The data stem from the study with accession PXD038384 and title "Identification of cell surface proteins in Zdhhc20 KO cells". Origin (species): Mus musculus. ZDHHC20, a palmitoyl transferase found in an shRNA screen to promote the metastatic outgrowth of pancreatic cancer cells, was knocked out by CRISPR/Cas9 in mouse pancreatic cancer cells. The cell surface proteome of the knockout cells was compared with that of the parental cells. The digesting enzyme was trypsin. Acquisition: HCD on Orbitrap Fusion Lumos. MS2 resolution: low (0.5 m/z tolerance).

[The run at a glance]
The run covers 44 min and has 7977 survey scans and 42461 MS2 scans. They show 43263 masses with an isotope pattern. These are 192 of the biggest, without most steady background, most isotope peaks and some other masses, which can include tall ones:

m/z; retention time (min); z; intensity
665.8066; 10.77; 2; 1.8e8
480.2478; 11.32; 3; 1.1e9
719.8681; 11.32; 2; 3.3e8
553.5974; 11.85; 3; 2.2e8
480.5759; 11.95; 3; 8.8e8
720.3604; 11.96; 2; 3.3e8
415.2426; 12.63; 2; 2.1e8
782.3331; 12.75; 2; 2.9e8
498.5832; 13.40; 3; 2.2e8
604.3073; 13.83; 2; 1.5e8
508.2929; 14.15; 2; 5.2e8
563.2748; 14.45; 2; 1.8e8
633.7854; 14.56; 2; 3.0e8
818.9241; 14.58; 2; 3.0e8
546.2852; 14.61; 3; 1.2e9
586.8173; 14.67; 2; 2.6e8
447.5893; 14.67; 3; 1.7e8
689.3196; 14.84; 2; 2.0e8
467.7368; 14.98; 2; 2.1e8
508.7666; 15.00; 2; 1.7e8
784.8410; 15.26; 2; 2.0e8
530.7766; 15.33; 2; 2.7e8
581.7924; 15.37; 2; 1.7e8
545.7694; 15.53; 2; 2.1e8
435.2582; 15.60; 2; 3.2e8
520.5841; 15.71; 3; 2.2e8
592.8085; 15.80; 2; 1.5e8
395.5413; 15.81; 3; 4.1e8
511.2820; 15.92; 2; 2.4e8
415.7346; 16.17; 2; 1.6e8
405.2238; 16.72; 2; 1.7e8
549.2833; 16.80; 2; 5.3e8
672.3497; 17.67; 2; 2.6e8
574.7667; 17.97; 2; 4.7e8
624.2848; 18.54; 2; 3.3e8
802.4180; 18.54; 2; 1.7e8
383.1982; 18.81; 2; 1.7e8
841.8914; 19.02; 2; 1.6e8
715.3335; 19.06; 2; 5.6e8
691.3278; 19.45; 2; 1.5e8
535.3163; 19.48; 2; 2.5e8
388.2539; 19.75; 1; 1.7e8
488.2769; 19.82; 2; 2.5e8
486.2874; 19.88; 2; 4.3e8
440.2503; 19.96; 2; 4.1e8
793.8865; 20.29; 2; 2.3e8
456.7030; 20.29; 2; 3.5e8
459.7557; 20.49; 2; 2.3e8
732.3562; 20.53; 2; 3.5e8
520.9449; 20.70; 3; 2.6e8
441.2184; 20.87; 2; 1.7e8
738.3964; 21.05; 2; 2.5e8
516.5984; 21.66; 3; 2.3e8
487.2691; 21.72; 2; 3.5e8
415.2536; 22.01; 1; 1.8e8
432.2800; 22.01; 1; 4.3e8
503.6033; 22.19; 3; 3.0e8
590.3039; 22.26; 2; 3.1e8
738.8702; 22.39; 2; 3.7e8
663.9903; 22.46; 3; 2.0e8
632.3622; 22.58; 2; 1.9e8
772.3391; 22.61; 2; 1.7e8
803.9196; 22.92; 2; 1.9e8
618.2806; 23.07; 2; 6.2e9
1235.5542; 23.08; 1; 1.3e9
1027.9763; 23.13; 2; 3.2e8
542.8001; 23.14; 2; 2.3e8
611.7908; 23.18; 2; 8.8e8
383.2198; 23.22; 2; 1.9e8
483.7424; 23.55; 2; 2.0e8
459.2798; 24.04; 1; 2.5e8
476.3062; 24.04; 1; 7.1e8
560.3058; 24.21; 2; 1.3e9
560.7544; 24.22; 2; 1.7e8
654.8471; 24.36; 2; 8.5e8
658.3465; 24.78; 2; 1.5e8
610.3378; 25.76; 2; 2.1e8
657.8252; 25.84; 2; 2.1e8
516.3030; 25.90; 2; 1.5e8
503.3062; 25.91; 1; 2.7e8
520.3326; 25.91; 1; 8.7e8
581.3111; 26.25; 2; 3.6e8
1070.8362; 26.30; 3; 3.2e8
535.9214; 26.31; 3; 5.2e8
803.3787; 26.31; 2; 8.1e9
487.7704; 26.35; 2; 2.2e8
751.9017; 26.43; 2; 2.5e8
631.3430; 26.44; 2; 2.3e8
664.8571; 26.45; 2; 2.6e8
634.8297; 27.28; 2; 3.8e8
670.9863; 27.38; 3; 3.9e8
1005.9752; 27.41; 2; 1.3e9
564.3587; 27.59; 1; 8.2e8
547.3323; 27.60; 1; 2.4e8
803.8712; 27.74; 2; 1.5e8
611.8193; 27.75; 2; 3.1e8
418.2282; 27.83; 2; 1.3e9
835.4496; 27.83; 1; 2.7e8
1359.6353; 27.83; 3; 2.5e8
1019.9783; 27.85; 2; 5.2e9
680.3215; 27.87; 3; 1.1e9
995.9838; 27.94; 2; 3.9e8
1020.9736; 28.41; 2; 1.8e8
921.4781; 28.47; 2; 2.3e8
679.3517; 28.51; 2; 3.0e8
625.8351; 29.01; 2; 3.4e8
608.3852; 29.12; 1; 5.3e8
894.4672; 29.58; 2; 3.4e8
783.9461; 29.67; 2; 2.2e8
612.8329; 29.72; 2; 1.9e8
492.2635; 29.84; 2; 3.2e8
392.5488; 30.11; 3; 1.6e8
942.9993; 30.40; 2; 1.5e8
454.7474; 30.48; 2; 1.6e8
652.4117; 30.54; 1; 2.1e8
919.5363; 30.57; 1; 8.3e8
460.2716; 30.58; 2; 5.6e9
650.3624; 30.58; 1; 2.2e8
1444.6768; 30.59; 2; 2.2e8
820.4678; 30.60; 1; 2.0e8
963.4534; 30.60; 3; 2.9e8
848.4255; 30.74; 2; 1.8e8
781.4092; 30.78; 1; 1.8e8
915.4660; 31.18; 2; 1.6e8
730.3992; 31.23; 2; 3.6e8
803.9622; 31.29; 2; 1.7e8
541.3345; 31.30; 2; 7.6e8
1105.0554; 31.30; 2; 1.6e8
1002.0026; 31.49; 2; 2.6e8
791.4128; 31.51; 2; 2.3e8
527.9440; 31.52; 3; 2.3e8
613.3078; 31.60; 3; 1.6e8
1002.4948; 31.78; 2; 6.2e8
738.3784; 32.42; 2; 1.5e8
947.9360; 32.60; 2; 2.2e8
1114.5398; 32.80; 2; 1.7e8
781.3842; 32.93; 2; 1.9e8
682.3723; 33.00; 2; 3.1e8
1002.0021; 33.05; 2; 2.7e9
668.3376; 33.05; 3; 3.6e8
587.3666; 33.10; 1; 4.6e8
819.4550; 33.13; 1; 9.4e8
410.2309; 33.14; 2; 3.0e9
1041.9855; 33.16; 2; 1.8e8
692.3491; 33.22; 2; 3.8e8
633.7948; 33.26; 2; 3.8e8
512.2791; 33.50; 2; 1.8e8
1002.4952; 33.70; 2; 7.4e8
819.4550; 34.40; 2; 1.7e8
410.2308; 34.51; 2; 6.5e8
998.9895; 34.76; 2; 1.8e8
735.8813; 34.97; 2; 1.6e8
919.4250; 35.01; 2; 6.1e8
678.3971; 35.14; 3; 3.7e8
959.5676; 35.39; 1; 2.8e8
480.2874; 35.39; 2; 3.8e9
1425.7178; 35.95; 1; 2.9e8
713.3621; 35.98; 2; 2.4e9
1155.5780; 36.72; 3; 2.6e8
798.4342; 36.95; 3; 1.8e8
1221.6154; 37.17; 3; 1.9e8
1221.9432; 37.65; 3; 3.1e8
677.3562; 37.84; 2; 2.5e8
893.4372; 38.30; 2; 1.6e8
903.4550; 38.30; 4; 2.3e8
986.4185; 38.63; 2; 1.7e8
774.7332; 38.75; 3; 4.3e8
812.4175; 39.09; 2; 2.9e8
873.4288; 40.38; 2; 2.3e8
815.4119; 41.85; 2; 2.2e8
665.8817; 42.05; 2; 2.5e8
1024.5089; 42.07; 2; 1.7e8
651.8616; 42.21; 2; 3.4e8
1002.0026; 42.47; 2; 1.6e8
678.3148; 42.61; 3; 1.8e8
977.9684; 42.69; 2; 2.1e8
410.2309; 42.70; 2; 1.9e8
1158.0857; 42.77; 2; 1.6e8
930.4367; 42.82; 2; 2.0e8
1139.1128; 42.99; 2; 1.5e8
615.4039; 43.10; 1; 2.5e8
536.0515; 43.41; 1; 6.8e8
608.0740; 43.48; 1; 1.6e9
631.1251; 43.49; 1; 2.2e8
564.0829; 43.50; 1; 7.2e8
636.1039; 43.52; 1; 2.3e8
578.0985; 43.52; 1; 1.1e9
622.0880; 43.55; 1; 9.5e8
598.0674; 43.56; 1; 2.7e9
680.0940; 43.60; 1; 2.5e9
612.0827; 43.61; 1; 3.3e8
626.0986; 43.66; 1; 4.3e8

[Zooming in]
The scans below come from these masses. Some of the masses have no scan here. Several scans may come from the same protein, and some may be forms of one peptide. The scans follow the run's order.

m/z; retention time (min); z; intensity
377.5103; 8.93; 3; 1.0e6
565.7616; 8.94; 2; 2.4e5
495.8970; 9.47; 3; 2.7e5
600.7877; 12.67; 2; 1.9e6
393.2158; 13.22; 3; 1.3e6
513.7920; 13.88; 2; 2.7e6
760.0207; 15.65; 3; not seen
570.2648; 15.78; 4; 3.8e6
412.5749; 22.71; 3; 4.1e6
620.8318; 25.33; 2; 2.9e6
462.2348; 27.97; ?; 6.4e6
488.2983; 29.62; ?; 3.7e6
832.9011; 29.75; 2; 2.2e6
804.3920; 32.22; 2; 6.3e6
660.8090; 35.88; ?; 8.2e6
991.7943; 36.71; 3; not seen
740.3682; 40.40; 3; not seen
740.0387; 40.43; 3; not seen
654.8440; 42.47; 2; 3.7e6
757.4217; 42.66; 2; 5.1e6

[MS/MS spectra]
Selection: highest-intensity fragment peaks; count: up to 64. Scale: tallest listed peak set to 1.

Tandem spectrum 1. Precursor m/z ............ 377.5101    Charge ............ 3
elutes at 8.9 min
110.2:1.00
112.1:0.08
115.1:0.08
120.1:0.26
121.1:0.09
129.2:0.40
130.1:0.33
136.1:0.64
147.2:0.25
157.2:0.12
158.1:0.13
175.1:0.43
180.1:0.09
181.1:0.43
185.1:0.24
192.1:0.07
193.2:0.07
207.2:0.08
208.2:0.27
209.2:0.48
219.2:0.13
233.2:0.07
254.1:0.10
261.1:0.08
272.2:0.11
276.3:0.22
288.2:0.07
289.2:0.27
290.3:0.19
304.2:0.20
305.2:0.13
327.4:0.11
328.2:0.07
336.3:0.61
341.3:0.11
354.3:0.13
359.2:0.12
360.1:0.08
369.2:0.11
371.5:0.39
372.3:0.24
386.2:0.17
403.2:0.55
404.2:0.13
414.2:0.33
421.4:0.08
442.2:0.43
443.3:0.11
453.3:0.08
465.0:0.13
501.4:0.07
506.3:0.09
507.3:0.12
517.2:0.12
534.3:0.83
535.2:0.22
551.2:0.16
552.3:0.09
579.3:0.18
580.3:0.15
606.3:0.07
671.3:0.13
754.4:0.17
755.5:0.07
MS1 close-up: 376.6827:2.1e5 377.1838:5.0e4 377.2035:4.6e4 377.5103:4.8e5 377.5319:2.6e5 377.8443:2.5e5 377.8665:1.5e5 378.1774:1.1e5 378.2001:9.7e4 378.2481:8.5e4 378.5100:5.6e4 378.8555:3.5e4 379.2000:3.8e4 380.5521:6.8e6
Proposed peptides:
1. QPYAHMNGGR (prob. 0.99)
Marked peaks:
110.2:1.00 [imm(H)]
112.1:0.08 [?]
115.1:0.08 [?]
120.1:0.26 [?]
121.1:0.09 [?]
129.2:0.40 [?]
130.1:0.33 [?]
136.1:0.64 [imm(Y)]
147.2:0.25 [?]
157.2:0.12 [y1-H2O]
158.1:0.13 [y1-NH3]
175.1:0.43 [y1]
180.1:0.09 [?]
181.1:0.43 [?]
185.1:0.24 [?]
192.1:0.07 [?]
193.2:0.07 [?]
207.2:0.08 [?]
208.2:0.27 [b2-H2O]
209.2:0.48 [?]
219.2:0.13 [?]
233.2:0.07 [?]
254.1:0.10 [?]
261.1:0.08 [?]
272.2:0.11 [?]
276.3:0.22 [?]
288.2:0.07 [?]
289.2:0.27 [y3]
290.3:0.19 [?]
304.2:0.20 [?]
305.2:0.13 [?]
327.4:0.11 [?]
328.2:0.07 [?]
336.3:0.61 [y6²⁺]
341.3:0.11 [?]
354.3:0.13 [?]
359.2:0.12 [?]
360.1:0.08 [?]
369.2:0.11 [?]
371.5:0.39 [?]
372.3:0.24 [?]
386.2:0.17 [y4-NH3]
403.2:0.55 [y4]
404.2:0.13 [y4 13C]
414.2:0.33 [?]
421.4:0.08 [?]
442.2:0.43 [b4-H2O]
443.3:0.11 [b4-H2O 13C]
453.3:0.08 [y8²⁺]
465.0:0.13 [?]
501.4:0.07 [?]
506.3:0.09 [?]
507.3:0.12 [?]
517.2:0.12 [?]
534.3:0.83 [y5]
535.2:0.22 [y5 13C]
551.2:0.16 [?]
552.3:0.09 [?]
579.3:0.18 [?]
580.3:0.15 [?]
606.3:0.07 [?]
671.3:0.13 [y6]
754.4:0.17 [?]
755.5:0.07 [?]

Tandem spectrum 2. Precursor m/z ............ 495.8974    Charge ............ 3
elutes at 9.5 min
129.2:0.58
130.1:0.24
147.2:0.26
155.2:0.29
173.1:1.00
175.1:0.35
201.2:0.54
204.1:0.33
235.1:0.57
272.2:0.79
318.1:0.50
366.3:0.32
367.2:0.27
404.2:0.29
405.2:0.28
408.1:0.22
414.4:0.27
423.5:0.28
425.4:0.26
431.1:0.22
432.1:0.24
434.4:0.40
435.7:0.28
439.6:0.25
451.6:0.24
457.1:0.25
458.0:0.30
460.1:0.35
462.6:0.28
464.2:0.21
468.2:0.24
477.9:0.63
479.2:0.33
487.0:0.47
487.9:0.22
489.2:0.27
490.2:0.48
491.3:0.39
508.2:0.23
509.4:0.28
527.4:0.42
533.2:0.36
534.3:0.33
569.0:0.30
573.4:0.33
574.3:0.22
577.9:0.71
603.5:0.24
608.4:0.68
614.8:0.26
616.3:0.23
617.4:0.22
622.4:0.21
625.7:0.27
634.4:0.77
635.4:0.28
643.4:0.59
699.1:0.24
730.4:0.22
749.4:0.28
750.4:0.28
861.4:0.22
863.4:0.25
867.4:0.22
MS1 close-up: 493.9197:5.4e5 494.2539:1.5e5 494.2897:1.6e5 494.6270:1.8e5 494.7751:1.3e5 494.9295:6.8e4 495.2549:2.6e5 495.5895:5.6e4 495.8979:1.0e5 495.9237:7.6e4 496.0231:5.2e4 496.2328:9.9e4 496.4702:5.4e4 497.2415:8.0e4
Proposed peptides:
1. AEMTGEHNANLNGK (prob. 0.99)
Marked peaks:
129.2:0.58 [y1-H2O]
130.1:0.24 [?]
147.2:0.26 [y1]
155.2:0.29 [?]
173.1:1.00 [a2]
175.1:0.35 [?]
201.2:0.54 [b2]
204.1:0.33 [y2]
235.1:0.57 [?]
272.2:0.79 [?]
318.1:0.50 [y3]
366.3:0.32 [?]
367.2:0.27 [?]
404.2:0.29 [?]
405.2:0.28 [?]
408.1:0.22 [?]
414.4:0.27 [?]
423.5:0.28 [?]
425.4:0.26 [?]
431.1:0.22 [y4]
432.1:0.24 [?]
434.4:0.40 [y8²⁺]
435.7:0.28 [b8²⁺]
439.6:0.25 [?]
451.6:0.24 [?]
457.1:0.25 [?]
458.0:0.30 [?]
460.1:0.35 [?]
462.6:0.28 [?]
464.2:0.21 [?]
468.2:0.24 [?]
477.9:0.63 [?]
479.2:0.33 [?]
487.0:0.47 [?]
487.9:0.22 [?]
489.2:0.27 [?]
490.2:0.48 [?]
491.3:0.39 [?]
508.2:0.23 [?]
509.4:0.28 [?]
527.4:0.42 [y10²⁺]
533.2:0.36 [?]
534.3:0.33 [?]
569.0:0.30 [?]
573.4:0.33 [?]
574.3:0.22 [?]
577.9:0.71 [y11²⁺]
603.5:0.24 [?]
608.4:0.68 [?]
614.8:0.26 [?]
616.3:0.23 [y6]
617.4:0.22 [?]
622.4:0.21 [?]
625.7:0.27 [?]
634.4:0.77 [?]
635.4:0.28 [?]
643.4:0.59 [y12²⁺]
699.1:0.24 [?]
730.4:0.22 [y7]
749.4:0.28 [?]
750.4:0.28 [?]
861.4:0.22 [?]
863.4:0.25 [?]
867.4:0.22 [y8]

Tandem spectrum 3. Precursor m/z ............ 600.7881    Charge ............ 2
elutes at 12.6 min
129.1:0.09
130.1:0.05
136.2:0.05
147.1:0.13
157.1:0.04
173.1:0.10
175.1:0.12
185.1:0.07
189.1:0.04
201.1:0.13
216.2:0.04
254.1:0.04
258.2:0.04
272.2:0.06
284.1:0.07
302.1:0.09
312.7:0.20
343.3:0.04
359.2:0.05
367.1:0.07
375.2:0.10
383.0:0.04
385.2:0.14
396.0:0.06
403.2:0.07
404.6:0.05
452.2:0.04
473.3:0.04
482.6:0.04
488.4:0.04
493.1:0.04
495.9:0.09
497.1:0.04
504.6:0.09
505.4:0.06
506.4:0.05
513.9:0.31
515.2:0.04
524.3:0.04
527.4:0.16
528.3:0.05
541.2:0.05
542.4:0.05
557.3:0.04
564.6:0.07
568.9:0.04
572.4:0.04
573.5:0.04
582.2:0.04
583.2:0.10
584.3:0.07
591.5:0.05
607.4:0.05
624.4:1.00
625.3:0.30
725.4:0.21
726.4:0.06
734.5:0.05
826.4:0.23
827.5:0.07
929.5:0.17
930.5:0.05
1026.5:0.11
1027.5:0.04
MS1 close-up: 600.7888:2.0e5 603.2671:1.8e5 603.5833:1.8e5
Proposed peptides:
1. SSPCTTPPSAPR (prob. 0.99)
Marked peaks:
129.1:0.09 [?]
130.1:0.05 [?]
136.2:0.05 [?]
147.1:0.13 [a2]
157.1:0.04 [?]
173.1:0.10 [?]
175.1:0.12 [b2 or y1]
185.1:0.07 [?]
189.1:0.04 [?]
201.1:0.13 [?]
216.2:0.04 [?]
254.1:0.04 [?]
258.2:0.04 [?]
272.2:0.06 [?]
284.1:0.07 [?]
302.1:0.09 [?]
312.7:0.20 [y6²⁺]
343.3:0.04 [y3]
359.2:0.05 [?]
367.1:0.07 [?]
375.2:0.10 [b4]
383.0:0.04 [?]
385.2:0.14 [?]
396.0:0.06 [?]
403.2:0.07 [?]
404.6:0.05 [?]
452.2:0.04 [?]
473.3:0.04 [?]
482.6:0.04 [?]
488.4:0.04 [?]
493.1:0.04 [?]
495.9:0.09 [?]
497.1:0.04 [?]
504.6:0.09 [?]
505.4:0.06 [?]
506.4:0.05 [?]
513.9:0.31 [y10²⁺]
515.2:0.04 [?]
524.3:0.04 [?]
527.4:0.16 [y5]
528.3:0.05 [y5 13C]
541.2:0.05 [?]
542.4:0.05 [?]
557.3:0.04 [y11²⁺]
564.6:0.07 [?]
568.9:0.04 [?]
572.4:0.04 [?]
573.5:0.04 [?]
582.2:0.04 [?]
583.2:0.10 [?]
584.3:0.07 [?]
591.5:0.05 [?]
607.4:0.05 [y6-NH3]
624.4:1.00 [y6]
625.3:0.30 [y6 13C]
725.4:0.21 [y7]
726.4:0.06 [y7 13C]
734.5:0.05 [?]
826.4:0.23 [y8]
827.5:0.07 [y8 13C]
929.5:0.17 [y9 or b10]
930.5:0.05 [?]
1026.5:0.11 [y10 or b11]
1027.5:0.04 [?]

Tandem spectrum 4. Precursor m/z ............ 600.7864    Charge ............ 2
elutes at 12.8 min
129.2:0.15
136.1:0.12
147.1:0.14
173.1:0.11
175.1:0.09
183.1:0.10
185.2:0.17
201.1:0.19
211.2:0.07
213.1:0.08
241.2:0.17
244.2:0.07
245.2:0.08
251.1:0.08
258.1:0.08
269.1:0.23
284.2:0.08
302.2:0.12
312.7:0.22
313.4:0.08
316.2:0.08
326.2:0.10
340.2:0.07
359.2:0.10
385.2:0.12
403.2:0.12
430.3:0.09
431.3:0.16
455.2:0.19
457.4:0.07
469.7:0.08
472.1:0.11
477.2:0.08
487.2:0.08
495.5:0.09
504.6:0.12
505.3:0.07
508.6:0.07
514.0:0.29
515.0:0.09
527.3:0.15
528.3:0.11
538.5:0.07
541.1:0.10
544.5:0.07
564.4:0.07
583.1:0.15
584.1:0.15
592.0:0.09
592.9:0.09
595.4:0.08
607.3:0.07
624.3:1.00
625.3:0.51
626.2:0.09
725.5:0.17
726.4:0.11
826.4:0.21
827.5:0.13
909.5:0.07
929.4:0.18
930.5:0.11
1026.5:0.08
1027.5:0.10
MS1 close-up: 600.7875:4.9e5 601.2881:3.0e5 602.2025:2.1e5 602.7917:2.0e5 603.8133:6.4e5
Same precursor as scan 3 and at about the same time. The peaks in common include scan 3's y5, y6, y6²⁺, y7, y8 and y10²⁺.
Proposed peptides:
1. SSPCTTPPSAPR (prob. 0.99)
Marked peaks:
129.2:0.15 [?]
136.1:0.12 [?]
147.1:0.14 [a2]
173.1:0.11 [?]
175.1:0.09 [b2 or y1]
183.1:0.10 [?]
185.2:0.17 [?]
201.1:0.19 [?]
211.2:0.07 [?]
213.1:0.08 [?]
241.2:0.17 [?]
244.2:0.07 [a3]
245.2:0.08 [?]
251.1:0.08 [?]
258.1:0.08 [?]
269.1:0.23 [?]
284.2:0.08 [?]
302.2:0.12 [?]
312.7:0.22 [y6²⁺]
313.4:0.08 [?]
316.2:0.08 [?]
326.2:0.10 [y3-NH3]
340.2:0.07 [?]
359.2:0.10 [?]
385.2:0.12 [?]
403.2:0.12 [?]
430.3:0.09 [y4]
431.3:0.16 [?]
455.2:0.19 [?]
457.4:0.07 [?]
469.7:0.08 [?]
472.1:0.11 [?]
477.2:0.08 [?]
487.2:0.08 [?]
495.5:0.09 [?]
504.6:0.12 [?]
505.3:0.07 [?]
508.6:0.07 [?]
514.0:0.29 [y10²⁺]
515.0:0.09 [?]
527.3:0.15 [y5]
528.3:0.11 [?]
538.5:0.07 [?]
541.1:0.10 [?]
544.5:0.07 [?]
564.4:0.07 [?]
583.1:0.15 [?]
584.1:0.15 [?]
592.0:0.09 [precursor-H2O²⁺]
592.9:0.09 [?]
595.4:0.08 [?]
607.3:0.07 [y6-NH3]
624.3:1.00 [y6]
625.3:0.51 [y6 13C]
626.2:0.09 [?]
725.5:0.17 [y7]
726.4:0.11 [?]
826.4:0.21 [y8]
827.5:0.13 [y8 13C]
909.5:0.07 [?]
929.4:0.18 [y9 or b10]
930.5:0.11 [?]
1026.5:0.08 [?]
1027.5:0.10 [?]

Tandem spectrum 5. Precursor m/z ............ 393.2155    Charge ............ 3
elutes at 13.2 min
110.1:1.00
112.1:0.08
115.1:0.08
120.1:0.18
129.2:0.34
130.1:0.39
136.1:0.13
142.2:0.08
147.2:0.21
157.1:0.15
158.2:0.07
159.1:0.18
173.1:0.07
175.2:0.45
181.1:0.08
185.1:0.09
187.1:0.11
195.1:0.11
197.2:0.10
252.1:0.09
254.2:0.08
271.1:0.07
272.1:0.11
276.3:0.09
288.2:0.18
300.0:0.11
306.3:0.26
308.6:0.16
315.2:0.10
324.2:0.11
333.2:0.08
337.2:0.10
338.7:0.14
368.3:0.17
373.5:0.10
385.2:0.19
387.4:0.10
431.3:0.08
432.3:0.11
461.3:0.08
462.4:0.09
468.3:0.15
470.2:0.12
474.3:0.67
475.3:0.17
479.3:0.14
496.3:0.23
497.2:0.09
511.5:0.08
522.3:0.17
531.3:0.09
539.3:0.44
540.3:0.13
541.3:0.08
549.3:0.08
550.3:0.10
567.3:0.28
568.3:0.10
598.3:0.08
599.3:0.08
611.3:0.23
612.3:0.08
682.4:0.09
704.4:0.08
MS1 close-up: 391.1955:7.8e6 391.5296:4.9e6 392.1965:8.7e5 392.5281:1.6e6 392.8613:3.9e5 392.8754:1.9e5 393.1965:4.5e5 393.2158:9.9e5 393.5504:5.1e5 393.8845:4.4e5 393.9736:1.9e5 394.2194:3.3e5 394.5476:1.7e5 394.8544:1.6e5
Proposed peptides:
1. RPGGQAHWLR (prob. 0.99)
Marked peaks:
110.1:1.00 [imm(H)]
112.1:0.08 [?]
115.1:0.08 [?]
120.1:0.18 [?]
129.2:0.34 [a1]
130.1:0.39 [?]
136.1:0.13 [?]
142.2:0.08 [?]
147.2:0.21 [?]
157.1:0.15 [y1-H2O]
158.2:0.07 [?]
159.1:0.18 [imm(W)]
173.1:0.07 [?]
175.2:0.45 [y1]
181.1:0.08 [?]
185.1:0.09 [?]
187.1:0.11 [?]
195.1:0.11 [?]
197.2:0.10 [?]
252.1:0.09 [?]
254.2:0.08 [b2]
271.1:0.07 [?]
272.1:0.11 [?]
276.3:0.09 [?]
288.2:0.18 [y2]
300.0:0.11 [?]
306.3:0.26 [y4²⁺]
308.6:0.16 [?]
315.2:0.10 [?]
324.2:0.11 [?]
333.2:0.08 [?]
337.2:0.10 [?]
338.7:0.14 [?]
368.3:0.17 [b4]
373.5:0.10 [?]
385.2:0.19 [?]
387.4:0.10 [precursor-H2O³⁺]
431.3:0.08 [?]
432.3:0.11 [?]
461.3:0.08 [?]
462.4:0.09 [?]
468.3:0.15 [?]
470.2:0.12 [?]
474.3:0.67 [y3]
475.3:0.17 [y3 13C]
479.3:0.14 [?]
496.3:0.23 [b5]
497.2:0.09 [b5 13C]
511.5:0.08 [y9²⁺]
522.3:0.17 [?]
531.3:0.09 [?]
539.3:0.44 [?]
540.3:0.13 [?]
541.3:0.08 [?]
549.3:0.08 [b6-H2O]
550.3:0.10 [?]
567.3:0.28 [b6]
568.3:0.10 [b6 13C]
598.3:0.08 [?]
599.3:0.08 [?]
611.3:0.23 [y4]
612.3:0.08 [y4 13C]
682.4:0.09 [y5]
704.4:0.08 [b7]

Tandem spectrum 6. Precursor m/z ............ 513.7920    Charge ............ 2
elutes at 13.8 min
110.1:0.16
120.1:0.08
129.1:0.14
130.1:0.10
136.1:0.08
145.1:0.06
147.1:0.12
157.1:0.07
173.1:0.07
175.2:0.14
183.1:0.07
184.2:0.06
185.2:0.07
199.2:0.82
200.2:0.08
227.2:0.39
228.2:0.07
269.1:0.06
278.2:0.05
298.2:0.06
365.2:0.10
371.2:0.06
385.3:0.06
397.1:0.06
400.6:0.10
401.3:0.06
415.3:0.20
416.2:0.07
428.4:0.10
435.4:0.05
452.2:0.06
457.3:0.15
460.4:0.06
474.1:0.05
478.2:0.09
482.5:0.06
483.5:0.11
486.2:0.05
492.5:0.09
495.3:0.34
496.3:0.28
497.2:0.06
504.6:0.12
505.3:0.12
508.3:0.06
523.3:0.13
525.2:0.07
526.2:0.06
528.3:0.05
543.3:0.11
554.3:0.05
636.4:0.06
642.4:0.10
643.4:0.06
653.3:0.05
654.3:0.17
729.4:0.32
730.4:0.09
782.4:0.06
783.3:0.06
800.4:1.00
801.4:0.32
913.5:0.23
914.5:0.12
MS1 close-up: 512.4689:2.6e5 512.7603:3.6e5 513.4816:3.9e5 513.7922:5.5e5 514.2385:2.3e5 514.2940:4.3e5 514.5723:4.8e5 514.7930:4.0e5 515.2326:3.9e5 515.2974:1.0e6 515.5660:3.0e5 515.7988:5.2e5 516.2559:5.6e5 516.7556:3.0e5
Proposed peptides:
1. ILASVQHMK (prob. 0.99)
Marked peaks:
110.1:0.16 [imm(H)]
120.1:0.08 [?]
129.1:0.14 [y1-H2O]
130.1:0.10 [?]
136.1:0.08 [?]
145.1:0.06 [?]
147.1:0.12 [y1]
157.1:0.07 [?]
173.1:0.07 [?]
175.2:0.14 [?]
183.1:0.07 [?]
184.2:0.06 [?]
185.2:0.07 [?]
199.2:0.82 [a2]
200.2:0.08 [?]
227.2:0.39 [b2]
228.2:0.07 [?]
269.1:0.06 [?]
278.2:0.05 [y2]
298.2:0.06 [b3]
365.2:0.10 [y6²⁺]
371.2:0.06 [?]
385.3:0.06 [b4]
397.1:0.06 [?]
400.6:0.10 [?]
401.3:0.06 [?]
415.3:0.20 [y3]
416.2:0.07 [y3 13C]
428.4:0.10 [?]
435.4:0.05 [?]
452.2:0.06 [?]
457.3:0.15 [y8²⁺]
460.4:0.06 [?]
474.1:0.05 [?]
478.2:0.09 [?]
482.5:0.06 [?]
483.5:0.11 [?]
486.2:0.05 [?]
492.5:0.09 [?]
495.3:0.34 [?]
496.3:0.28 [?]
497.2:0.06 [?]
504.6:0.12 [?]
505.3:0.12 [?]
508.3:0.06 [?]
523.3:0.13 [?]
525.2:0.07 [?]
526.2:0.06 [?]
528.3:0.05 [?]
543.3:0.11 [y4]
554.3:0.05 [?]
636.4:0.06 [?]
642.4:0.10 [y5]
643.4:0.06 [?]
653.3:0.05 [?]
654.3:0.17 [?]
729.4:0.32 [y6]
730.4:0.09 [y6 13C]
782.4:0.06 [y7-H2O]
783.3:0.06 [?]
800.4:1.00 [y7]
801.4:0.32 [y7 13C]
913.5:0.23 [y8]
914.5:0.12 [y8 13C]

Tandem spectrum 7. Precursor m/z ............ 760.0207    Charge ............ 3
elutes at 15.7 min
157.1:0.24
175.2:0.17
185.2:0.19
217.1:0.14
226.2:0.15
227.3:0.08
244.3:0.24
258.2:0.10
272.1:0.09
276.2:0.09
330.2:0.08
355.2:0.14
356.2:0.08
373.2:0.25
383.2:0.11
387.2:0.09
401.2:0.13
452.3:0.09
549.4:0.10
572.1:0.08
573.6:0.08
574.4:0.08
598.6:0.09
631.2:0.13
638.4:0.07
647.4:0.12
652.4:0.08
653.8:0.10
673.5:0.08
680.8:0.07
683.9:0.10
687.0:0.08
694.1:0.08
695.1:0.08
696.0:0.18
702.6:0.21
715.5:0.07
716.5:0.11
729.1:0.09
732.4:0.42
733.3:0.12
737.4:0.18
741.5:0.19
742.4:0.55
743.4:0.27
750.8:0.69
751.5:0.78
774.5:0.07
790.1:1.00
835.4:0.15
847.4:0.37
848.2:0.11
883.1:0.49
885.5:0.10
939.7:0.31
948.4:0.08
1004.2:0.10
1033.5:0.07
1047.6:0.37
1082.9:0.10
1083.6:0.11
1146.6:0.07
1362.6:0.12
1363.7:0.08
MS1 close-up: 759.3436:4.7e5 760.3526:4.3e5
Proposed peptides:
1. LASELADPDRPHEDPTEEEK (prob. 0.99)
Marked peaks:
157.1:0.24 [a2]
175.2:0.17 [?]
185.2:0.19 [b2]
217.1:0.14 [?]
226.2:0.15 [?]
227.3:0.08 [?]
244.3:0.24 [a3]
258.2:0.10 [y2-H2O]
272.1:0.09 [b3]
276.2:0.09 [y2]
330.2:0.08 [?]
355.2:0.14 [?]
356.2:0.08 [?]
373.2:0.25 [a4]
383.2:0.11 [b4-H2O]
387.2:0.09 [y3-H2O]
401.2:0.13 [b4]
452.3:0.09 [?]
549.4:0.10 [?]
572.1:0.08 [?]
573.6:0.08 [?]
574.4:0.08 [?]
598.6:0.09 [?]
631.2:0.13 [?]
638.4:0.07 [?]
647.4:0.12 [?]
652.4:0.08 [?]
653.8:0.10 [?]
673.5:0.08 [?]
680.8:0.07 [?]
683.9:0.10 [y11²⁺]
687.0:0.08 [?]
694.1:0.08 [?]
695.1:0.08 [?]
696.0:0.18 [?]
702.6:0.21 [?]
715.5:0.07 [y6-NH3]
716.5:0.11 [b13²⁺]
729.1:0.09 [?]
732.4:0.42 [y6]
733.3:0.12 [y6 13C]
737.4:0.18 [?]
741.5:0.19 [y12²⁺]
742.4:0.55 [?]
743.4:0.27 [?]
750.8:0.69 [?]
751.5:0.78 [?]
774.5:0.07 [?]
790.1:1.00 [y13²⁺]
835.4:0.15 [?]
847.4:0.37 [y7]
848.2:0.11 [y7 13C]
883.1:0.49 [y15²⁺]
885.5:0.10 [?]
939.7:0.31 [y16²⁺]
948.4:0.08 [?]
1004.2:0.10 [y17²⁺]
1033.5:0.07 [?]
1047.6:0.37 [y18²⁺]
1082.9:0.10 [y19²⁺]
1083.6:0.11 [?]
1146.6:0.07 [?]
1362.6:0.12 [?]
1363.7:0.08 [?]

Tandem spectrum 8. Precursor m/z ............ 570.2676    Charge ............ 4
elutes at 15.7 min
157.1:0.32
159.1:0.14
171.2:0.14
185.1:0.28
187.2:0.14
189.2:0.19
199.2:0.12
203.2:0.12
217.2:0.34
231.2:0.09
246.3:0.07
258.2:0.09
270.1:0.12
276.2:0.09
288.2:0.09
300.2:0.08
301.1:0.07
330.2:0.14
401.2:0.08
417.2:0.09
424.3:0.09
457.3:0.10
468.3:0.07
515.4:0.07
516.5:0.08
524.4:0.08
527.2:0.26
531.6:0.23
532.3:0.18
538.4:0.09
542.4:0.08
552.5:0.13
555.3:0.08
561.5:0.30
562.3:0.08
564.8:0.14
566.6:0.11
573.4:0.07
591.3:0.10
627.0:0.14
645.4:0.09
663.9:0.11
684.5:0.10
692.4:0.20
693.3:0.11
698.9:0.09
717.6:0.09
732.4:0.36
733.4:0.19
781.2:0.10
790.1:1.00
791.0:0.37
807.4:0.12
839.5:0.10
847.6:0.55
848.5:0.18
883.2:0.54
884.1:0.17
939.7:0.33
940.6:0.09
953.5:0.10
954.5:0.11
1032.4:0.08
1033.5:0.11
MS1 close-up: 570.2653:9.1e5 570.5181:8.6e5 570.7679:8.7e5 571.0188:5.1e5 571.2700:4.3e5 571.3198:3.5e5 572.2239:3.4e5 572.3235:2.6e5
Same neutral mass as scan 7, in a different charge state and at about the same time. Recurring here: that scan's b2, b4, y2, y6, y13²⁺, y15²⁺ and y16²⁺.
Proposed peptides:
1. LASELADPDRPHEDPTEEEK (prob. 0.90)
Marked peaks:
157.1:0.32 [a2]
159.1:0.14 [?]
171.2:0.14 [?]
185.1:0.28 [b2]
187.2:0.14 [?]
189.2:0.19 [?]
199.2:0.12 [?]
203.2:0.12 [y3²⁺]
217.2:0.34 [?]
231.2:0.09 [?]
246.3:0.07 [?]
258.2:0.09 [?]
270.1:0.12 [?]
276.2:0.09 [y2]
288.2:0.09 [?]
300.2:0.08 [?]
301.1:0.07 [?]
330.2:0.14 [?]
401.2:0.08 [b4]
417.2:0.09 [?]
424.3:0.09 [y7²⁺]
457.3:0.10 [?]
468.3:0.07 [?]
515.4:0.07 [?]
516.5:0.08 [?]
524.4:0.08 [?]
527.2:0.26 [y13³⁺]
531.6:0.23 [?]
532.3:0.18 [?]
538.4:0.09 [?]
542.4:0.08 [?]
552.5:0.13 [?]
555.3:0.08 [?]
561.5:0.30 [?]
562.3:0.08 [?]
564.8:0.14 [?]
566.6:0.11 [?]
573.4:0.07 [?]
591.3:0.10 [?]
627.0:0.14 [y16³⁺]
645.4:0.09 [?]
663.9:0.11 [?]
684.5:0.10 [?]
692.4:0.20 [?]
693.3:0.11 [?]
698.9:0.09 [y18³⁺]
717.6:0.09 [?]
732.4:0.36 [y6]
733.4:0.19 [y6 13C]
781.2:0.10 [?]
790.1:1.00 [y13²⁺]
791.0:0.37 [?]
807.4:0.12 [?]
839.5:0.10 [?]
847.6:0.55 [y14²⁺ or y7]
848.5:0.18 [?]
883.2:0.54 [y15²⁺]
884.1:0.17 [?]
939.7:0.33 [y16²⁺]
940.6:0.09 [?]
953.5:0.10 [?]
954.5:0.11 [?]
1032.4:0.08 [?]
1033.5:0.11 [?]

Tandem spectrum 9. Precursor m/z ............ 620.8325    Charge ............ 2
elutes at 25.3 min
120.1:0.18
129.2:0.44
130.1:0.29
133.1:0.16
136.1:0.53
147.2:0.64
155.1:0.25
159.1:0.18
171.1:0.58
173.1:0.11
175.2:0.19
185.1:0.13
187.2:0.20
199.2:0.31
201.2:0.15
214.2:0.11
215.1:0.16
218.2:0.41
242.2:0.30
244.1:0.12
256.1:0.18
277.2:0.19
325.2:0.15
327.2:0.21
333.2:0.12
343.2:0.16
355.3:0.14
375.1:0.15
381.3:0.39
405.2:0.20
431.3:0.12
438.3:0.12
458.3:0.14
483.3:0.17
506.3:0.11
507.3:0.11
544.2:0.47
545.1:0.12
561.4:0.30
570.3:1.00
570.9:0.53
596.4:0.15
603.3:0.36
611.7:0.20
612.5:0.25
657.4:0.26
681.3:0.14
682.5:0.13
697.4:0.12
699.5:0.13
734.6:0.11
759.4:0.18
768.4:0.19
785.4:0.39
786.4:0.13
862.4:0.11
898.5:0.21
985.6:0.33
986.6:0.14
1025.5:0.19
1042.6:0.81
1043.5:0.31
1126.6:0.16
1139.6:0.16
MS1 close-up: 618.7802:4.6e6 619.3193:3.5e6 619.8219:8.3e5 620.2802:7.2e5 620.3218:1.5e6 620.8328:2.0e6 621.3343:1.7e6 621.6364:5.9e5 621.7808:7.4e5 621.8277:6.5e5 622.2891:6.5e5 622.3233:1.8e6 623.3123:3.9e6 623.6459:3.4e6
Proposed peptides:
1. TPGSIQLYYAK (prob. 0.99)
Marked peaks:
120.1:0.18 [?]
129.2:0.44 [y1-H2O]
130.1:0.29 [?]
133.1:0.16 [?]
136.1:0.53 [imm(Y)]
147.2:0.64 [y1]
155.1:0.25 [?]
159.1:0.18 [?]
171.1:0.58 [a2]
173.1:0.11 [?]
175.2:0.19 [?]
185.1:0.13 [?]
187.2:0.20 [?]
199.2:0.31 [b2]
201.2:0.15 [y2-NH3]
214.2:0.11 [?]
215.1:0.16 [?]
218.2:0.41 [y2]
242.2:0.30 [?]
244.1:0.12 [?]
256.1:0.18 [b3]
277.2:0.19 [?]
325.2:0.15 [b4-H2O]
327.2:0.21 [?]
333.2:0.12 [?]
343.2:0.16 [b4]
355.3:0.14 [?]
375.1:0.15 [?]
381.3:0.39 [y3]
405.2:0.20 [?]
431.3:0.12 [?]
438.3:0.12 [b5-H2O]
458.3:0.14 [?]
483.3:0.17 [?]
506.3:0.11 [?]
507.3:0.11 [?]
544.2:0.47 [y4]
545.1:0.12 [y4 13C]
561.4:0.30 [?]
570.3:1.00 [y10²⁺]
570.9:0.53 [?]
596.4:0.15 [?]
603.3:0.36 [?]
611.7:0.20 [?]
612.5:0.25 [?]
657.4:0.26 [y5]
681.3:0.14 [?]
682.5:0.13 [?]
697.4:0.12 [b7]
699.5:0.13 [?]
734.6:0.11 [?]
759.4:0.18 [?]
768.4:0.19 [y6-NH3]
785.4:0.39 [y6]
786.4:0.13 [y6 13C]
862.4:0.11 [?]
898.5:0.21 [y7]
985.6:0.33 [y8]
986.6:0.14 [y8 13C]
1025.5:0.19 [?]
1042.6:0.81 [y9]
1043.5:0.31 [y9 13C]
1126.6:0.16 [?]
1139.6:0.16 [y10]

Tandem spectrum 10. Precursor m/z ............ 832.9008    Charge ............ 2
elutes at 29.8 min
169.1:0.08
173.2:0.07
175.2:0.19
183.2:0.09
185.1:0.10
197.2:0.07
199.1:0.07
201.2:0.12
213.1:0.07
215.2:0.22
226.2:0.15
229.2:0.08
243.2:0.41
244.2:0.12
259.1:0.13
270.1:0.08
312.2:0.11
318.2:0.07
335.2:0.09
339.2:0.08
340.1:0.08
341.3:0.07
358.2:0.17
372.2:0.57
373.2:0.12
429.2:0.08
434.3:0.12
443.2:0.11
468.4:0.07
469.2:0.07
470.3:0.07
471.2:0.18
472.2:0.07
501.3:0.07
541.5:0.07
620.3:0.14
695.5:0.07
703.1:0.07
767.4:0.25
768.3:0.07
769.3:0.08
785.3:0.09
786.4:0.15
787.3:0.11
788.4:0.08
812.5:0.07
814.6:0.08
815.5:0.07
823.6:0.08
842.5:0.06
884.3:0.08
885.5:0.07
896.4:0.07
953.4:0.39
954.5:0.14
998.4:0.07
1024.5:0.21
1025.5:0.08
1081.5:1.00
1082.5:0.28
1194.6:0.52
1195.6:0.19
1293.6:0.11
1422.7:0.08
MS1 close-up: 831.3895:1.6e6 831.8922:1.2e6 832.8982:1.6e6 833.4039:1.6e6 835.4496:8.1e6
Proposed peptides:
1. IEEVIGAGEFGEVCRG (prob. 0.99)
Marked peaks:
169.1:0.08 [?]
173.2:0.07 [?]
175.2:0.19 [?]
183.2:0.09 [?]
185.1:0.10 [?]
197.2:0.07 [?]
199.1:0.07 [?]
201.2:0.12 [?]
213.1:0.07 [?]
215.2:0.22 [a2]
226.2:0.15 [b2-NH3]
229.2:0.08 [?]
243.2:0.41 [b2]
244.2:0.12 [?]
259.1:0.13 [?]
270.1:0.08 [?]
312.2:0.11 [?]
318.2:0.07 [y3-NH3]
335.2:0.09 [y3]
339.2:0.08 [?]
340.1:0.08 [?]
341.3:0.07 [?]
358.2:0.17 [?]
372.2:0.57 [b3]
373.2:0.12 [b3 13C]
429.2:0.08 [?]
434.3:0.12 [y4]
443.2:0.11 [a4]
468.4:0.07 [y9-H2O²⁺]
469.2:0.07 [?]
470.3:0.07 [?]
471.2:0.18 [b4]
472.2:0.07 [b4 13C]
501.3:0.07 [?]
541.5:0.07 [y11²⁺]
620.3:0.14 [y6]
695.5:0.07 [?]
703.1:0.07 [?]
767.4:0.25 [y7]
768.3:0.07 [y7 13C]
769.3:0.08 [b8]
785.3:0.09 [?]
786.4:0.15 [?]
787.3:0.11 [?]
788.4:0.08 [?]
812.5:0.07 [?]
814.6:0.08 [?]
815.5:0.07 [?]
823.6:0.08 [?]
842.5:0.06 [?]
884.3:0.08 [?]
885.5:0.07 [?]
896.4:0.07 [y8]
953.4:0.39 [y9]
954.5:0.14 [y9 13C]
998.4:0.07 [?]
1024.5:0.21 [y10]
1025.5:0.08 [y10 13C]
1081.5:1.00 [y11]
1082.5:0.28 [y11 13C]
1194.6:0.52 [y12]
1195.6:0.19 [y12 13C]
1293.6:0.11 [y13]
1422.7:0.08 [y14]

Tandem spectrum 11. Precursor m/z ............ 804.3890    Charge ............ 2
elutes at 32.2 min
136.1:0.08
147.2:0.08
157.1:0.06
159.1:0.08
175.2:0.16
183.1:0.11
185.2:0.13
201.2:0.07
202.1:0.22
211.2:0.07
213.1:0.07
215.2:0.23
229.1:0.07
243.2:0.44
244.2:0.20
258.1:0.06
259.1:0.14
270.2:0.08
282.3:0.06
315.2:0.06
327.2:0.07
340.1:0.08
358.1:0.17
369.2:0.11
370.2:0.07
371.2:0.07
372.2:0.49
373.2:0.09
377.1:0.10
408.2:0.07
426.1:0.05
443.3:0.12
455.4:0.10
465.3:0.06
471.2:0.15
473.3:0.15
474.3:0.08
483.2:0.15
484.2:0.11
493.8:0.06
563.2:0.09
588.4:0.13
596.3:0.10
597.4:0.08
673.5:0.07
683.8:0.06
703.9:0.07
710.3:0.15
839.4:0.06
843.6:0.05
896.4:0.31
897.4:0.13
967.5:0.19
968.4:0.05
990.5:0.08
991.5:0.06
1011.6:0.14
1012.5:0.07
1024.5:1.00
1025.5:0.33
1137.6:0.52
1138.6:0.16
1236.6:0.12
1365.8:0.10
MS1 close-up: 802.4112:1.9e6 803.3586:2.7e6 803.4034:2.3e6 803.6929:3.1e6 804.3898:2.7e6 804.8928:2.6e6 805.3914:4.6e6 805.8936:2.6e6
Against scan 10, the neutral mass is about 57.02 Da lighter. Shared peaks include scan 10's b2, b3 and b4. Moved by the same mass: scan 10's y4 to 377.1 (y3 here), y6 to 563.2 (y5 here), y7 to 710.3 (y6 here), y8 to 839.4 (y7 here), y9 to 896.4 (y8 here).
Proposed peptides:
1. IEEVIGAGEFGEVCR (prob. 0.99)
Marked peaks:
136.1:0.08 [?]
147.2:0.08 [?]
157.1:0.06 [y1-H2O]
159.1:0.08 [?]
175.2:0.16 [y1]
183.1:0.11 [?]
185.2:0.13 [?]
201.2:0.07 [?]
202.1:0.22 [?]
211.2:0.07 [?]
213.1:0.07 [?]
215.2:0.23 [a2]
229.1:0.07 [?]
243.2:0.44 [b2]
244.2:0.20 [?]
258.1:0.06 [?]
259.1:0.14 [?]
270.2:0.08 [?]
282.3:0.06 [?]
315.2:0.06 [?]
327.2:0.07 [?]
340.1:0.08 [?]
358.1:0.17 [?]
369.2:0.11 [?]
370.2:0.07 [?]
371.2:0.07 [?]
372.2:0.49 [b3]
373.2:0.09 [b3 13C]
377.1:0.10 [y3]
408.2:0.07 [?]
426.1:0.05 [?]
443.3:0.12 [a4]
455.4:0.10 [?]
465.3:0.06 [?]
471.2:0.15 [b4]
473.3:0.15 [?]
474.3:0.08 [?]
483.2:0.15 [?]
484.2:0.11 [?]
493.8:0.06 [?]
563.2:0.09 [y5]
588.4:0.13 [?]
596.3:0.10 [?]
597.4:0.08 [?]
673.5:0.07 [?]
683.8:0.06 [?]
703.9:0.07 [?]
710.3:0.15 [y6]
839.4:0.06 [y7]
843.6:0.05 [?]
896.4:0.31 [y8]
897.4:0.13 [y8 13C]
967.5:0.19 [y9]
968.4:0.05 [y9 13C]
990.5:0.08 [?]
991.5:0.06 [?]
1011.6:0.14 [?]
1012.5:0.07 [?]
1024.5:1.00 [y10]
1025.5:0.33 [y10 13C]
1137.6:0.52 [y11]
1138.6:0.16 [y11 13C]
1236.6:0.12 [y12]
1365.8:0.10 [y13]

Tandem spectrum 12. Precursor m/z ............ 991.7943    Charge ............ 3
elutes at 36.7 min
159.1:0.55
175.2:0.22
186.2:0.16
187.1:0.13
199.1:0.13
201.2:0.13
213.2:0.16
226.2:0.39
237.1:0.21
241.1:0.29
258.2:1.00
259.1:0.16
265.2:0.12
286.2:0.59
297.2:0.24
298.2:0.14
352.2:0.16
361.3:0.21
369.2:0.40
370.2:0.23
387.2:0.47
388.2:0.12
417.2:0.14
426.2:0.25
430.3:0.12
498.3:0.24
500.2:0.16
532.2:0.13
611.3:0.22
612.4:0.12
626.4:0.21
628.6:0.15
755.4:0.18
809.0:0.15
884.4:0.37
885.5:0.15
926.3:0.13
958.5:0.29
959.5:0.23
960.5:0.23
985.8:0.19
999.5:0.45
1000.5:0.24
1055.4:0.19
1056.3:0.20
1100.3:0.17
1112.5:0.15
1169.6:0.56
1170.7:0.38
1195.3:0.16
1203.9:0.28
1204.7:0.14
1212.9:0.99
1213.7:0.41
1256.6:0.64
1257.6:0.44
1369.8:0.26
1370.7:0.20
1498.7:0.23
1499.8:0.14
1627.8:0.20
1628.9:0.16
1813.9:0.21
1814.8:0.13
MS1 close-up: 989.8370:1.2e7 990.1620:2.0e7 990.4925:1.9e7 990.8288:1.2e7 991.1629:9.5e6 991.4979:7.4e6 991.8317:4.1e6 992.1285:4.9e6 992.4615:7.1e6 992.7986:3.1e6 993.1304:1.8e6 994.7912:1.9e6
Proposed peptides:
1. WVTYPQAEGQWEELSGLDEEQHSVR (prob. 0.99)
Marked peaks:
159.1:0.55 [imm(W)]
175.2:0.22 [y1]
186.2:0.16 [?]
187.1:0.13 [?]
199.1:0.13 [?]
201.2:0.13 [?]
213.2:0.16 [?]
226.2:0.39 [?]
237.1:0.21 [?]
241.1:0.29 [?]
258.2:1.00 [a2]
259.1:0.16 [?]
265.2:0.12 [?]
286.2:0.59 [b2]
297.2:0.24 [?]
298.2:0.14 [?]
352.2:0.16 [?]
361.3:0.21 [y3]
369.2:0.40 [b3-H2O]
370.2:0.23 [?]
387.2:0.47 [b3]
388.2:0.12 [b3 13C]
417.2:0.14 [?]
426.2:0.25 [?]
430.3:0.12 [?]
498.3:0.24 [y4]
500.2:0.16 [y8²⁺ or y13³⁺]
532.2:0.13 [b4-H2O]
611.3:0.22 [?]
612.4:0.12 [?]
626.4:0.21 [y5]
628.6:0.15 [?]
755.4:0.18 [y6]
809.0:0.15 [y21³⁺]
884.4:0.37 [y7]
885.5:0.15 [y7 13C]
926.3:0.13 [?]
958.5:0.29 [b8-NH3]
959.5:0.23 [?]
960.5:0.23 [?]
985.8:0.19 [precursor-H2O³⁺]
999.5:0.45 [y8]
1000.5:0.24 [y8 13C]
1055.4:0.19 [?]
1056.3:0.20 [?]
1100.3:0.17 [y19²⁺]
1112.5:0.15 [y9]
1169.6:0.56 [y10]
1170.7:0.38 [y10 13C]
1195.3:0.16 [?]
1203.9:0.28 [?]
1204.7:0.14 [?]
1212.9:0.99 [y21²⁺]
1213.7:0.41 [?]
1256.6:0.64 [y11]
1257.6:0.44 [y11 13C]
1369.8:0.26 [y12]
1370.7:0.20 [y12 13C]
1498.7:0.23 [y13]
1499.8:0.14 [y13 13C]
1627.8:0.20 [y14]
1628.9:0.16 [y14 13C]
1813.9:0.21 [y15]
1814.8:0.13 [y15 13C]

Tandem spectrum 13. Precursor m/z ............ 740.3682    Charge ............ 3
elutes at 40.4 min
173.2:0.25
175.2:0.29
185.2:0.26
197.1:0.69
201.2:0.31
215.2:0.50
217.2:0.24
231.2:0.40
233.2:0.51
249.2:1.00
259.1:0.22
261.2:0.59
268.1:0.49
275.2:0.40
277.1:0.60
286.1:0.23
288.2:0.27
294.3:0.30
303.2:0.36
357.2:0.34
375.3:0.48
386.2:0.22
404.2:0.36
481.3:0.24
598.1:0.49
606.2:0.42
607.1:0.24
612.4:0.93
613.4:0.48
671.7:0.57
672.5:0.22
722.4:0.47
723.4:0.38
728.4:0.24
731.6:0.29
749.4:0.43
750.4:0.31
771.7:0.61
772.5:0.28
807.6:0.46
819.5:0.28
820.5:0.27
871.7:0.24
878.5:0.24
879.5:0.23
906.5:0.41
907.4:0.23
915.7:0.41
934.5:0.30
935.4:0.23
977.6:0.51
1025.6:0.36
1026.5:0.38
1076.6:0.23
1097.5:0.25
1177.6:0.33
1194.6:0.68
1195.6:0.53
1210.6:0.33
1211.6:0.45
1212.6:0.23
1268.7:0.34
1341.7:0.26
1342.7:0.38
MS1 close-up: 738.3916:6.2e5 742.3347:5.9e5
Proposed peptides:
1. EFLSEASIMGQ(deam)FEHPNIIR (prob. 0.85)
Marked peaks:
173.2:0.25 [?]
175.2:0.29 [y1]
185.2:0.26 [?]
197.1:0.69 [?]
201.2:0.31 [y3²⁺]
215.2:0.50 [?]
217.2:0.24 [?]
231.2:0.40 [?]
233.2:0.51 [?]
249.2:1.00 [a2]
259.1:0.22 [b2-H2O]
261.2:0.59 [?]
268.1:0.49 [?]
275.2:0.40 [?]
277.1:0.60 [b2]
286.1:0.23 [?]
288.2:0.27 [y2]
294.3:0.30 [?]
303.2:0.36 [?]
357.2:0.34 [?]
375.3:0.48 [y6²⁺]
386.2:0.22 [?]
404.2:0.36 [?]
481.3:0.24 [?]
598.1:0.49 [b11²⁺]
606.2:0.42 [y10²⁺ or b5]
607.1:0.24 [?]
612.4:0.93 [y5]
613.4:0.48 [y5 13C]
671.7:0.57 [y11²⁺ or b12²⁺]
672.5:0.22 [?]
722.4:0.47 [?]
723.4:0.38 [?]
728.4:0.24 [y12²⁺]
731.6:0.29 [?]
749.4:0.43 [y6]
750.4:0.31 [?]
771.7:0.61 [?]
772.5:0.28 [?]
807.6:0.46 [y14²⁺]
819.5:0.28 [?]
820.5:0.27 [?]
871.7:0.24 [?]
878.5:0.24 [y7]
879.5:0.23 [?]
906.5:0.41 [?]
907.4:0.23 [?]
915.7:0.41 [y16²⁺]
934.5:0.30 [?]
935.4:0.23 [?]
977.6:0.51 [?]
1025.6:0.36 [y8]
1026.5:0.38 [?]
1076.6:0.23 [?]
1097.5:0.25 [?]
1177.6:0.33 [?]
1194.6:0.68 [b11]
1195.6:0.53 [b11 13C]
1210.6:0.33 [?]
1211.6:0.45 [y10]
1212.6:0.23 [y10 13C]
1268.7:0.34 [?]
1341.7:0.26 [b12]
1342.7:0.38 [y11]

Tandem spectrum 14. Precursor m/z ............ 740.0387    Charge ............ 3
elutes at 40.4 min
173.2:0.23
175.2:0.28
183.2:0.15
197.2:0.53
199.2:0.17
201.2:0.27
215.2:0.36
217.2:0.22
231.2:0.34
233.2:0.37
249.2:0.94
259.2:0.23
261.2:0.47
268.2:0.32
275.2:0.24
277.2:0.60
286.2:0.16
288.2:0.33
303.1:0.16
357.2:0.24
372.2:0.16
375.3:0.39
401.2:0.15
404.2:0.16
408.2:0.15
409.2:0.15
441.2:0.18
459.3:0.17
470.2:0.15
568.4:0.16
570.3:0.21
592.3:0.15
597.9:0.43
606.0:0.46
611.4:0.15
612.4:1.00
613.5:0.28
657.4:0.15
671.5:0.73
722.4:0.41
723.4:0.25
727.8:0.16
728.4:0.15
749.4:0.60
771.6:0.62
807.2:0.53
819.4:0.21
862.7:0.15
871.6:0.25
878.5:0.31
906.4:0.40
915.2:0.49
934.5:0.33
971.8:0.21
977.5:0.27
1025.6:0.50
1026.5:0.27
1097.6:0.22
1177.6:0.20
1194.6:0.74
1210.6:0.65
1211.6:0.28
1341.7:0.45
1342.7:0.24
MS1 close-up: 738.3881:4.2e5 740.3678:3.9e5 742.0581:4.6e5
Relative to scan 13, the neutral mass is about 0.99 Da lighter. Recurring here: that scan's y3²⁺, y5, y6, y6²⁺, y7, y8, y14²⁺ and y16²⁺.
Proposed peptides:
1. EFLSEASIMGQFEHPNIIR (prob. 0.99)
Marked peaks:
173.2:0.23 [?]
175.2:0.28 [y1]
183.2:0.15 [?]
197.2:0.53 [?]
199.2:0.17 [?]
201.2:0.27 [y3²⁺]
215.2:0.36 [?]
217.2:0.22 [?]
231.2:0.34 [?]
233.2:0.37 [?]
249.2:0.94 [a2]
259.2:0.23 [b2-H2O]
261.2:0.47 [?]
268.2:0.32 [?]
275.2:0.24 [?]
277.2:0.60 [b2]
286.2:0.16 [?]
288.2:0.33 [y2]
303.1:0.16 [?]
357.2:0.24 [?]
372.2:0.16 [b3-H2O]
375.3:0.39 [y6²⁺]
401.2:0.15 [y3]
404.2:0.16 [y10³⁺]
408.2:0.15 [?]
409.2:0.15 [?]
441.2:0.18 [?]
459.3:0.17 [b4-H2O]
470.2:0.15 [?]
568.4:0.16 [y9-H2O²⁺]
570.3:0.21 [?]
592.3:0.15 [?]
597.9:0.43 [?]
606.0:0.46 [y10²⁺]
611.4:0.15 [?]
612.4:1.00 [y5]
613.5:0.28 [y5 13C]
657.4:0.15 [?]
671.5:0.73 [y11²⁺]
722.4:0.41 [?]
723.4:0.25 [?]
727.8:0.16 [y12²⁺]
728.4:0.15 [?]
749.4:0.60 [y6]
771.6:0.62 [y13²⁺]
807.2:0.53 [y14²⁺]
819.4:0.21 [?]
862.7:0.15 [y15-H2O²⁺]
871.6:0.25 [y15²⁺]
878.5:0.31 [y7]
906.4:0.40 [?]
915.2:0.49 [y16²⁺]
934.5:0.33 [?]
971.8:0.21 [y17²⁺]
977.5:0.27 [?]
1025.6:0.50 [y8]
1026.5:0.27 [y8 13C]
1097.6:0.22 [?]
1177.6:0.20 [?]
1194.6:0.74 [?]
1210.6:0.65 [y10]
1211.6:0.28 [y10 13C]
1341.7:0.45 [y11]
1342.7:0.24 [y11 13C]

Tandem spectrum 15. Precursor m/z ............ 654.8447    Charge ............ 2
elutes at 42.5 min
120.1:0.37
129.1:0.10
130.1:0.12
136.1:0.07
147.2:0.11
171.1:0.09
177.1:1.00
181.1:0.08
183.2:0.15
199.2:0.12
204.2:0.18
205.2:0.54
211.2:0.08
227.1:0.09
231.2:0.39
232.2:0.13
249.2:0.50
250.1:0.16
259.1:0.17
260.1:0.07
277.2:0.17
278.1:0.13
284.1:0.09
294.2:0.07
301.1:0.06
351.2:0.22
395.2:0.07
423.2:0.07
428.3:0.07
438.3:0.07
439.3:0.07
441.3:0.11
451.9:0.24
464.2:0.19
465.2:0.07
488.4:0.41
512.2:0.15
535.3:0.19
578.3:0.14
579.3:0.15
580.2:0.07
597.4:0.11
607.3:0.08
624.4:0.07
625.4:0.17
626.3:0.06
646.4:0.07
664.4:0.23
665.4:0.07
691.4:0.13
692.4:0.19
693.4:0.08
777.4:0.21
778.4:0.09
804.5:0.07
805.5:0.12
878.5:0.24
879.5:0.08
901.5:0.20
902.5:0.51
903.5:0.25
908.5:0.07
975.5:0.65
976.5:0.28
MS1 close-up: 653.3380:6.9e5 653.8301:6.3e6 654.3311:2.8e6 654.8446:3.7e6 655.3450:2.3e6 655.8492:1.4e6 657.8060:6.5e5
Proposed peptides:
1. GFEPTLEALFGK (prob. 0.99)
Marked peaks:
120.1:0.37 [imm(F)]
129.1:0.10 [y1-H2O]
130.1:0.12 [y1-NH3]
136.1:0.07 [?]
147.2:0.11 [y1]
171.1:0.09 [?]
177.1:1.00 [a2]
181.1:0.08 [?]
183.2:0.15 [?]
199.2:0.12 [?]
204.2:0.18 [y2]
205.2:0.54 [b2]
211.2:0.08 [?]
227.1:0.09 [?]
231.2:0.39 [?]
232.2:0.13 [?]
249.2:0.50 [?]
250.1:0.16 [?]
259.1:0.17 [?]
260.1:0.07 [?]
277.2:0.17 [?]
278.1:0.13 [?]
284.1:0.09 [?]
294.2:0.07 [?]
301.1:0.06 [?]
351.2:0.22 [y3]
395.2:0.07 [?]
423.2:0.07 [?]
428.3:0.07 [?]
438.3:0.07 [?]
439.3:0.07 [?]
441.3:0.11 [?]
451.9:0.24 [?]
464.2:0.19 [y4]
465.2:0.07 [y4 13C]
488.4:0.41 [y9²⁺]
512.2:0.15 [?]
535.3:0.19 [y5]
578.3:0.14 [?]
579.3:0.15 [?]
580.2:0.07 [?]
597.4:0.11 [?]
607.3:0.08 [?]
624.4:0.07 [?]
625.4:0.17 [?]
626.3:0.06 [?]
646.4:0.07 [?]
664.4:0.23 [y6]
665.4:0.07 [y6 13C]
691.4:0.13 [?]
692.4:0.19 [?]
693.4:0.08 [?]
777.4:0.21 [y7]
778.4:0.09 [y7 13C]
804.5:0.07 [?]
805.5:0.12 [?]
878.5:0.24 [y8]
879.5:0.08 [y8 13C]
901.5:0.20 [?]
902.5:0.51 [?]
903.5:0.25 [?]
908.5:0.07 [?]
975.5:0.65 [y9]
976.5:0.28 [y9 13C]

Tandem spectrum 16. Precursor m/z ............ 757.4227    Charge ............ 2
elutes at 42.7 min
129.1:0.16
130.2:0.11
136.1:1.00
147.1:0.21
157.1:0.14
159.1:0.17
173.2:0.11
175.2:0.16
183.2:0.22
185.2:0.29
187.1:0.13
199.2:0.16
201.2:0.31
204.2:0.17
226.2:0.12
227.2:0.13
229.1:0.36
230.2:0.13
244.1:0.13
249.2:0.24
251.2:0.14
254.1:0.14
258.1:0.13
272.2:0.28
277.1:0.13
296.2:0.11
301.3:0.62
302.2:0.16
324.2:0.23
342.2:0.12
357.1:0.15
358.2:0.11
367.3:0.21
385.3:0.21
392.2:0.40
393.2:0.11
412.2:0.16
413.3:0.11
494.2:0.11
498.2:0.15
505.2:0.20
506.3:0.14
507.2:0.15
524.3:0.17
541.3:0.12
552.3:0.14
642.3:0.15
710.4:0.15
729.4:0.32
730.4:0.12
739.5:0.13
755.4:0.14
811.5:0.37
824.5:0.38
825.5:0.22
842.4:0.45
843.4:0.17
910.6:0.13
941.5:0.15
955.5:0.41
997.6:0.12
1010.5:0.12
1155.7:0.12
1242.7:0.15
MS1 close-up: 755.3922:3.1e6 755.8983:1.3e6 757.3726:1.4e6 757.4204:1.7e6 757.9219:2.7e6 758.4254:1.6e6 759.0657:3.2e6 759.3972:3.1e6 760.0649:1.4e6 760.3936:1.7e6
Proposed peptides:
1. SSPSSLILSWAIPR (prob. 0.50)
2. SSPSSLILSWALPR (prob. 0.50)
Marked peaks (best match):
129.1:0.16 [?]
130.2:0.11 [?]
136.1:1.00 [?]
147.1:0.21 [a2]
157.1:0.14 [y1-H2O or b2-H2O]
159.1:0.17 [imm(W)]
173.2:0.11 [?]
175.2:0.16 [y1 or b2]
183.2:0.22 [?]
185.2:0.29 [?]
187.1:0.13 [?]
199.2:0.16 [?]
201.2:0.31 [?]
204.2:0.17 [?]
226.2:0.12 [?]
227.2:0.13 [?]
229.1:0.36 [?]
230.2:0.13 [?]
244.1:0.13 [a3]
249.2:0.24 [?]
251.2:0.14 [?]
254.1:0.14 [b3-H2O or y2-H2O]
258.1:0.13 [?]
272.2:0.28 [y2 or b3]
277.1:0.13 [?]
296.2:0.11 [?]
301.3:0.62 [?]
302.2:0.16 [?]
324.2:0.23 [?]
342.2:0.12 [?]
357.1:0.15 [?]
358.2:0.11 [?]
367.3:0.21 [y3-H2O]
385.3:0.21 [y3]
392.2:0.40 [?]
393.2:0.11 [?]
412.2:0.16 [?]
413.3:0.11 [?]
494.2:0.11 [?]
498.2:0.15 [?]
505.2:0.20 [?]
506.3:0.14 [?]
507.2:0.15 [?]
524.3:0.17 [?]
541.3:0.12 [b6-H2O]
552.3:0.14 [?]
642.3:0.15 [y5]
710.4:0.15 [?]
729.4:0.32 [y6]
730.4:0.12 [y6 13C]
739.5:0.13 [?]
755.4:0.14 [?]
811.5:0.37 [?]
824.5:0.38 [?]
825.5:0.22 [?]
842.4:0.45 [y7]
843.4:0.17 [y7 13C]
910.6:0.13 [?]
941.5:0.15 [?]
955.5:0.41 [y8]
997.6:0.12 [?]
1010.5:0.12 [?]
1155.7:0.12 [y10]
1242.7:0.15 [y11 or b12]

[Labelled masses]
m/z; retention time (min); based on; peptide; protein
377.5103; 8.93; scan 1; QPYAHMNGGR; Igf1r
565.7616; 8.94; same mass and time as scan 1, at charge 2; QPYAHMNGGR; Igf1r
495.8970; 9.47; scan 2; AEMTGEHNANLNGK; Apob
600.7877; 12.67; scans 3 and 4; SSPCTTPPSAPR; Ephb4
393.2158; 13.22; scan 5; RPGGQAHWLR; Ephb4
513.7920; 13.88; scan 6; ILASVQHMK; Ephb4
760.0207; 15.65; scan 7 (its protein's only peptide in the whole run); LASELADPDRPHEDPTEEEK; Slc20a2 (rests on one peptide)
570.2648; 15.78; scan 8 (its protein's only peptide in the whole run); LASELADPDRPHEDPTEEEK; Slc20a2 (rests on one peptide)
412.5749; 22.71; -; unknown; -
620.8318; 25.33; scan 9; TPGSIQLYYAK; Ghr
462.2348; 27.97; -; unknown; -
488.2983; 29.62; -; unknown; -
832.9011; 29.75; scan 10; IEEVIGAGEFGEVCRG; Ephb4 (or a close relative)
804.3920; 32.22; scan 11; IEEVIGAGEFGEVCR; Ephb4 (or a close relative)
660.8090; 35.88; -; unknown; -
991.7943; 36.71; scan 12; WVTYPQAEGQWEELSGLDEEQHSVR; Ephb4
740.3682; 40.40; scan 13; EFLSEASIMGQ(deam)FEHPNIIR; Ephb4
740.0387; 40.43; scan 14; EFLSEASIMGQFEHPNIIR; Ephb4
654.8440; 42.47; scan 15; GFEPTLEALFGK; Apob
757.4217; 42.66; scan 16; SSPSSLILSWAIPR (I or L uncertain); Ephb4

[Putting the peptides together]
- Scans 2 and 15: 2 peptides of Apolipoprotein B-100 (Apob, E9Q414). These scans cover residues 696-707 and 3009-3022 of its 4505 residues.
- Scans 3, 4, 5, 6, 10, 11, 12, 13, 14 and 16: 8 peptides of Ephrin type-B receptor 4 (Ephb4, P54761). These scans cover residues 32-56, 65-74, 317-328, 445-458, 617-632, 660-678 and 961-969 of its 987 residues. 2 of the peptides could also come from a close relative.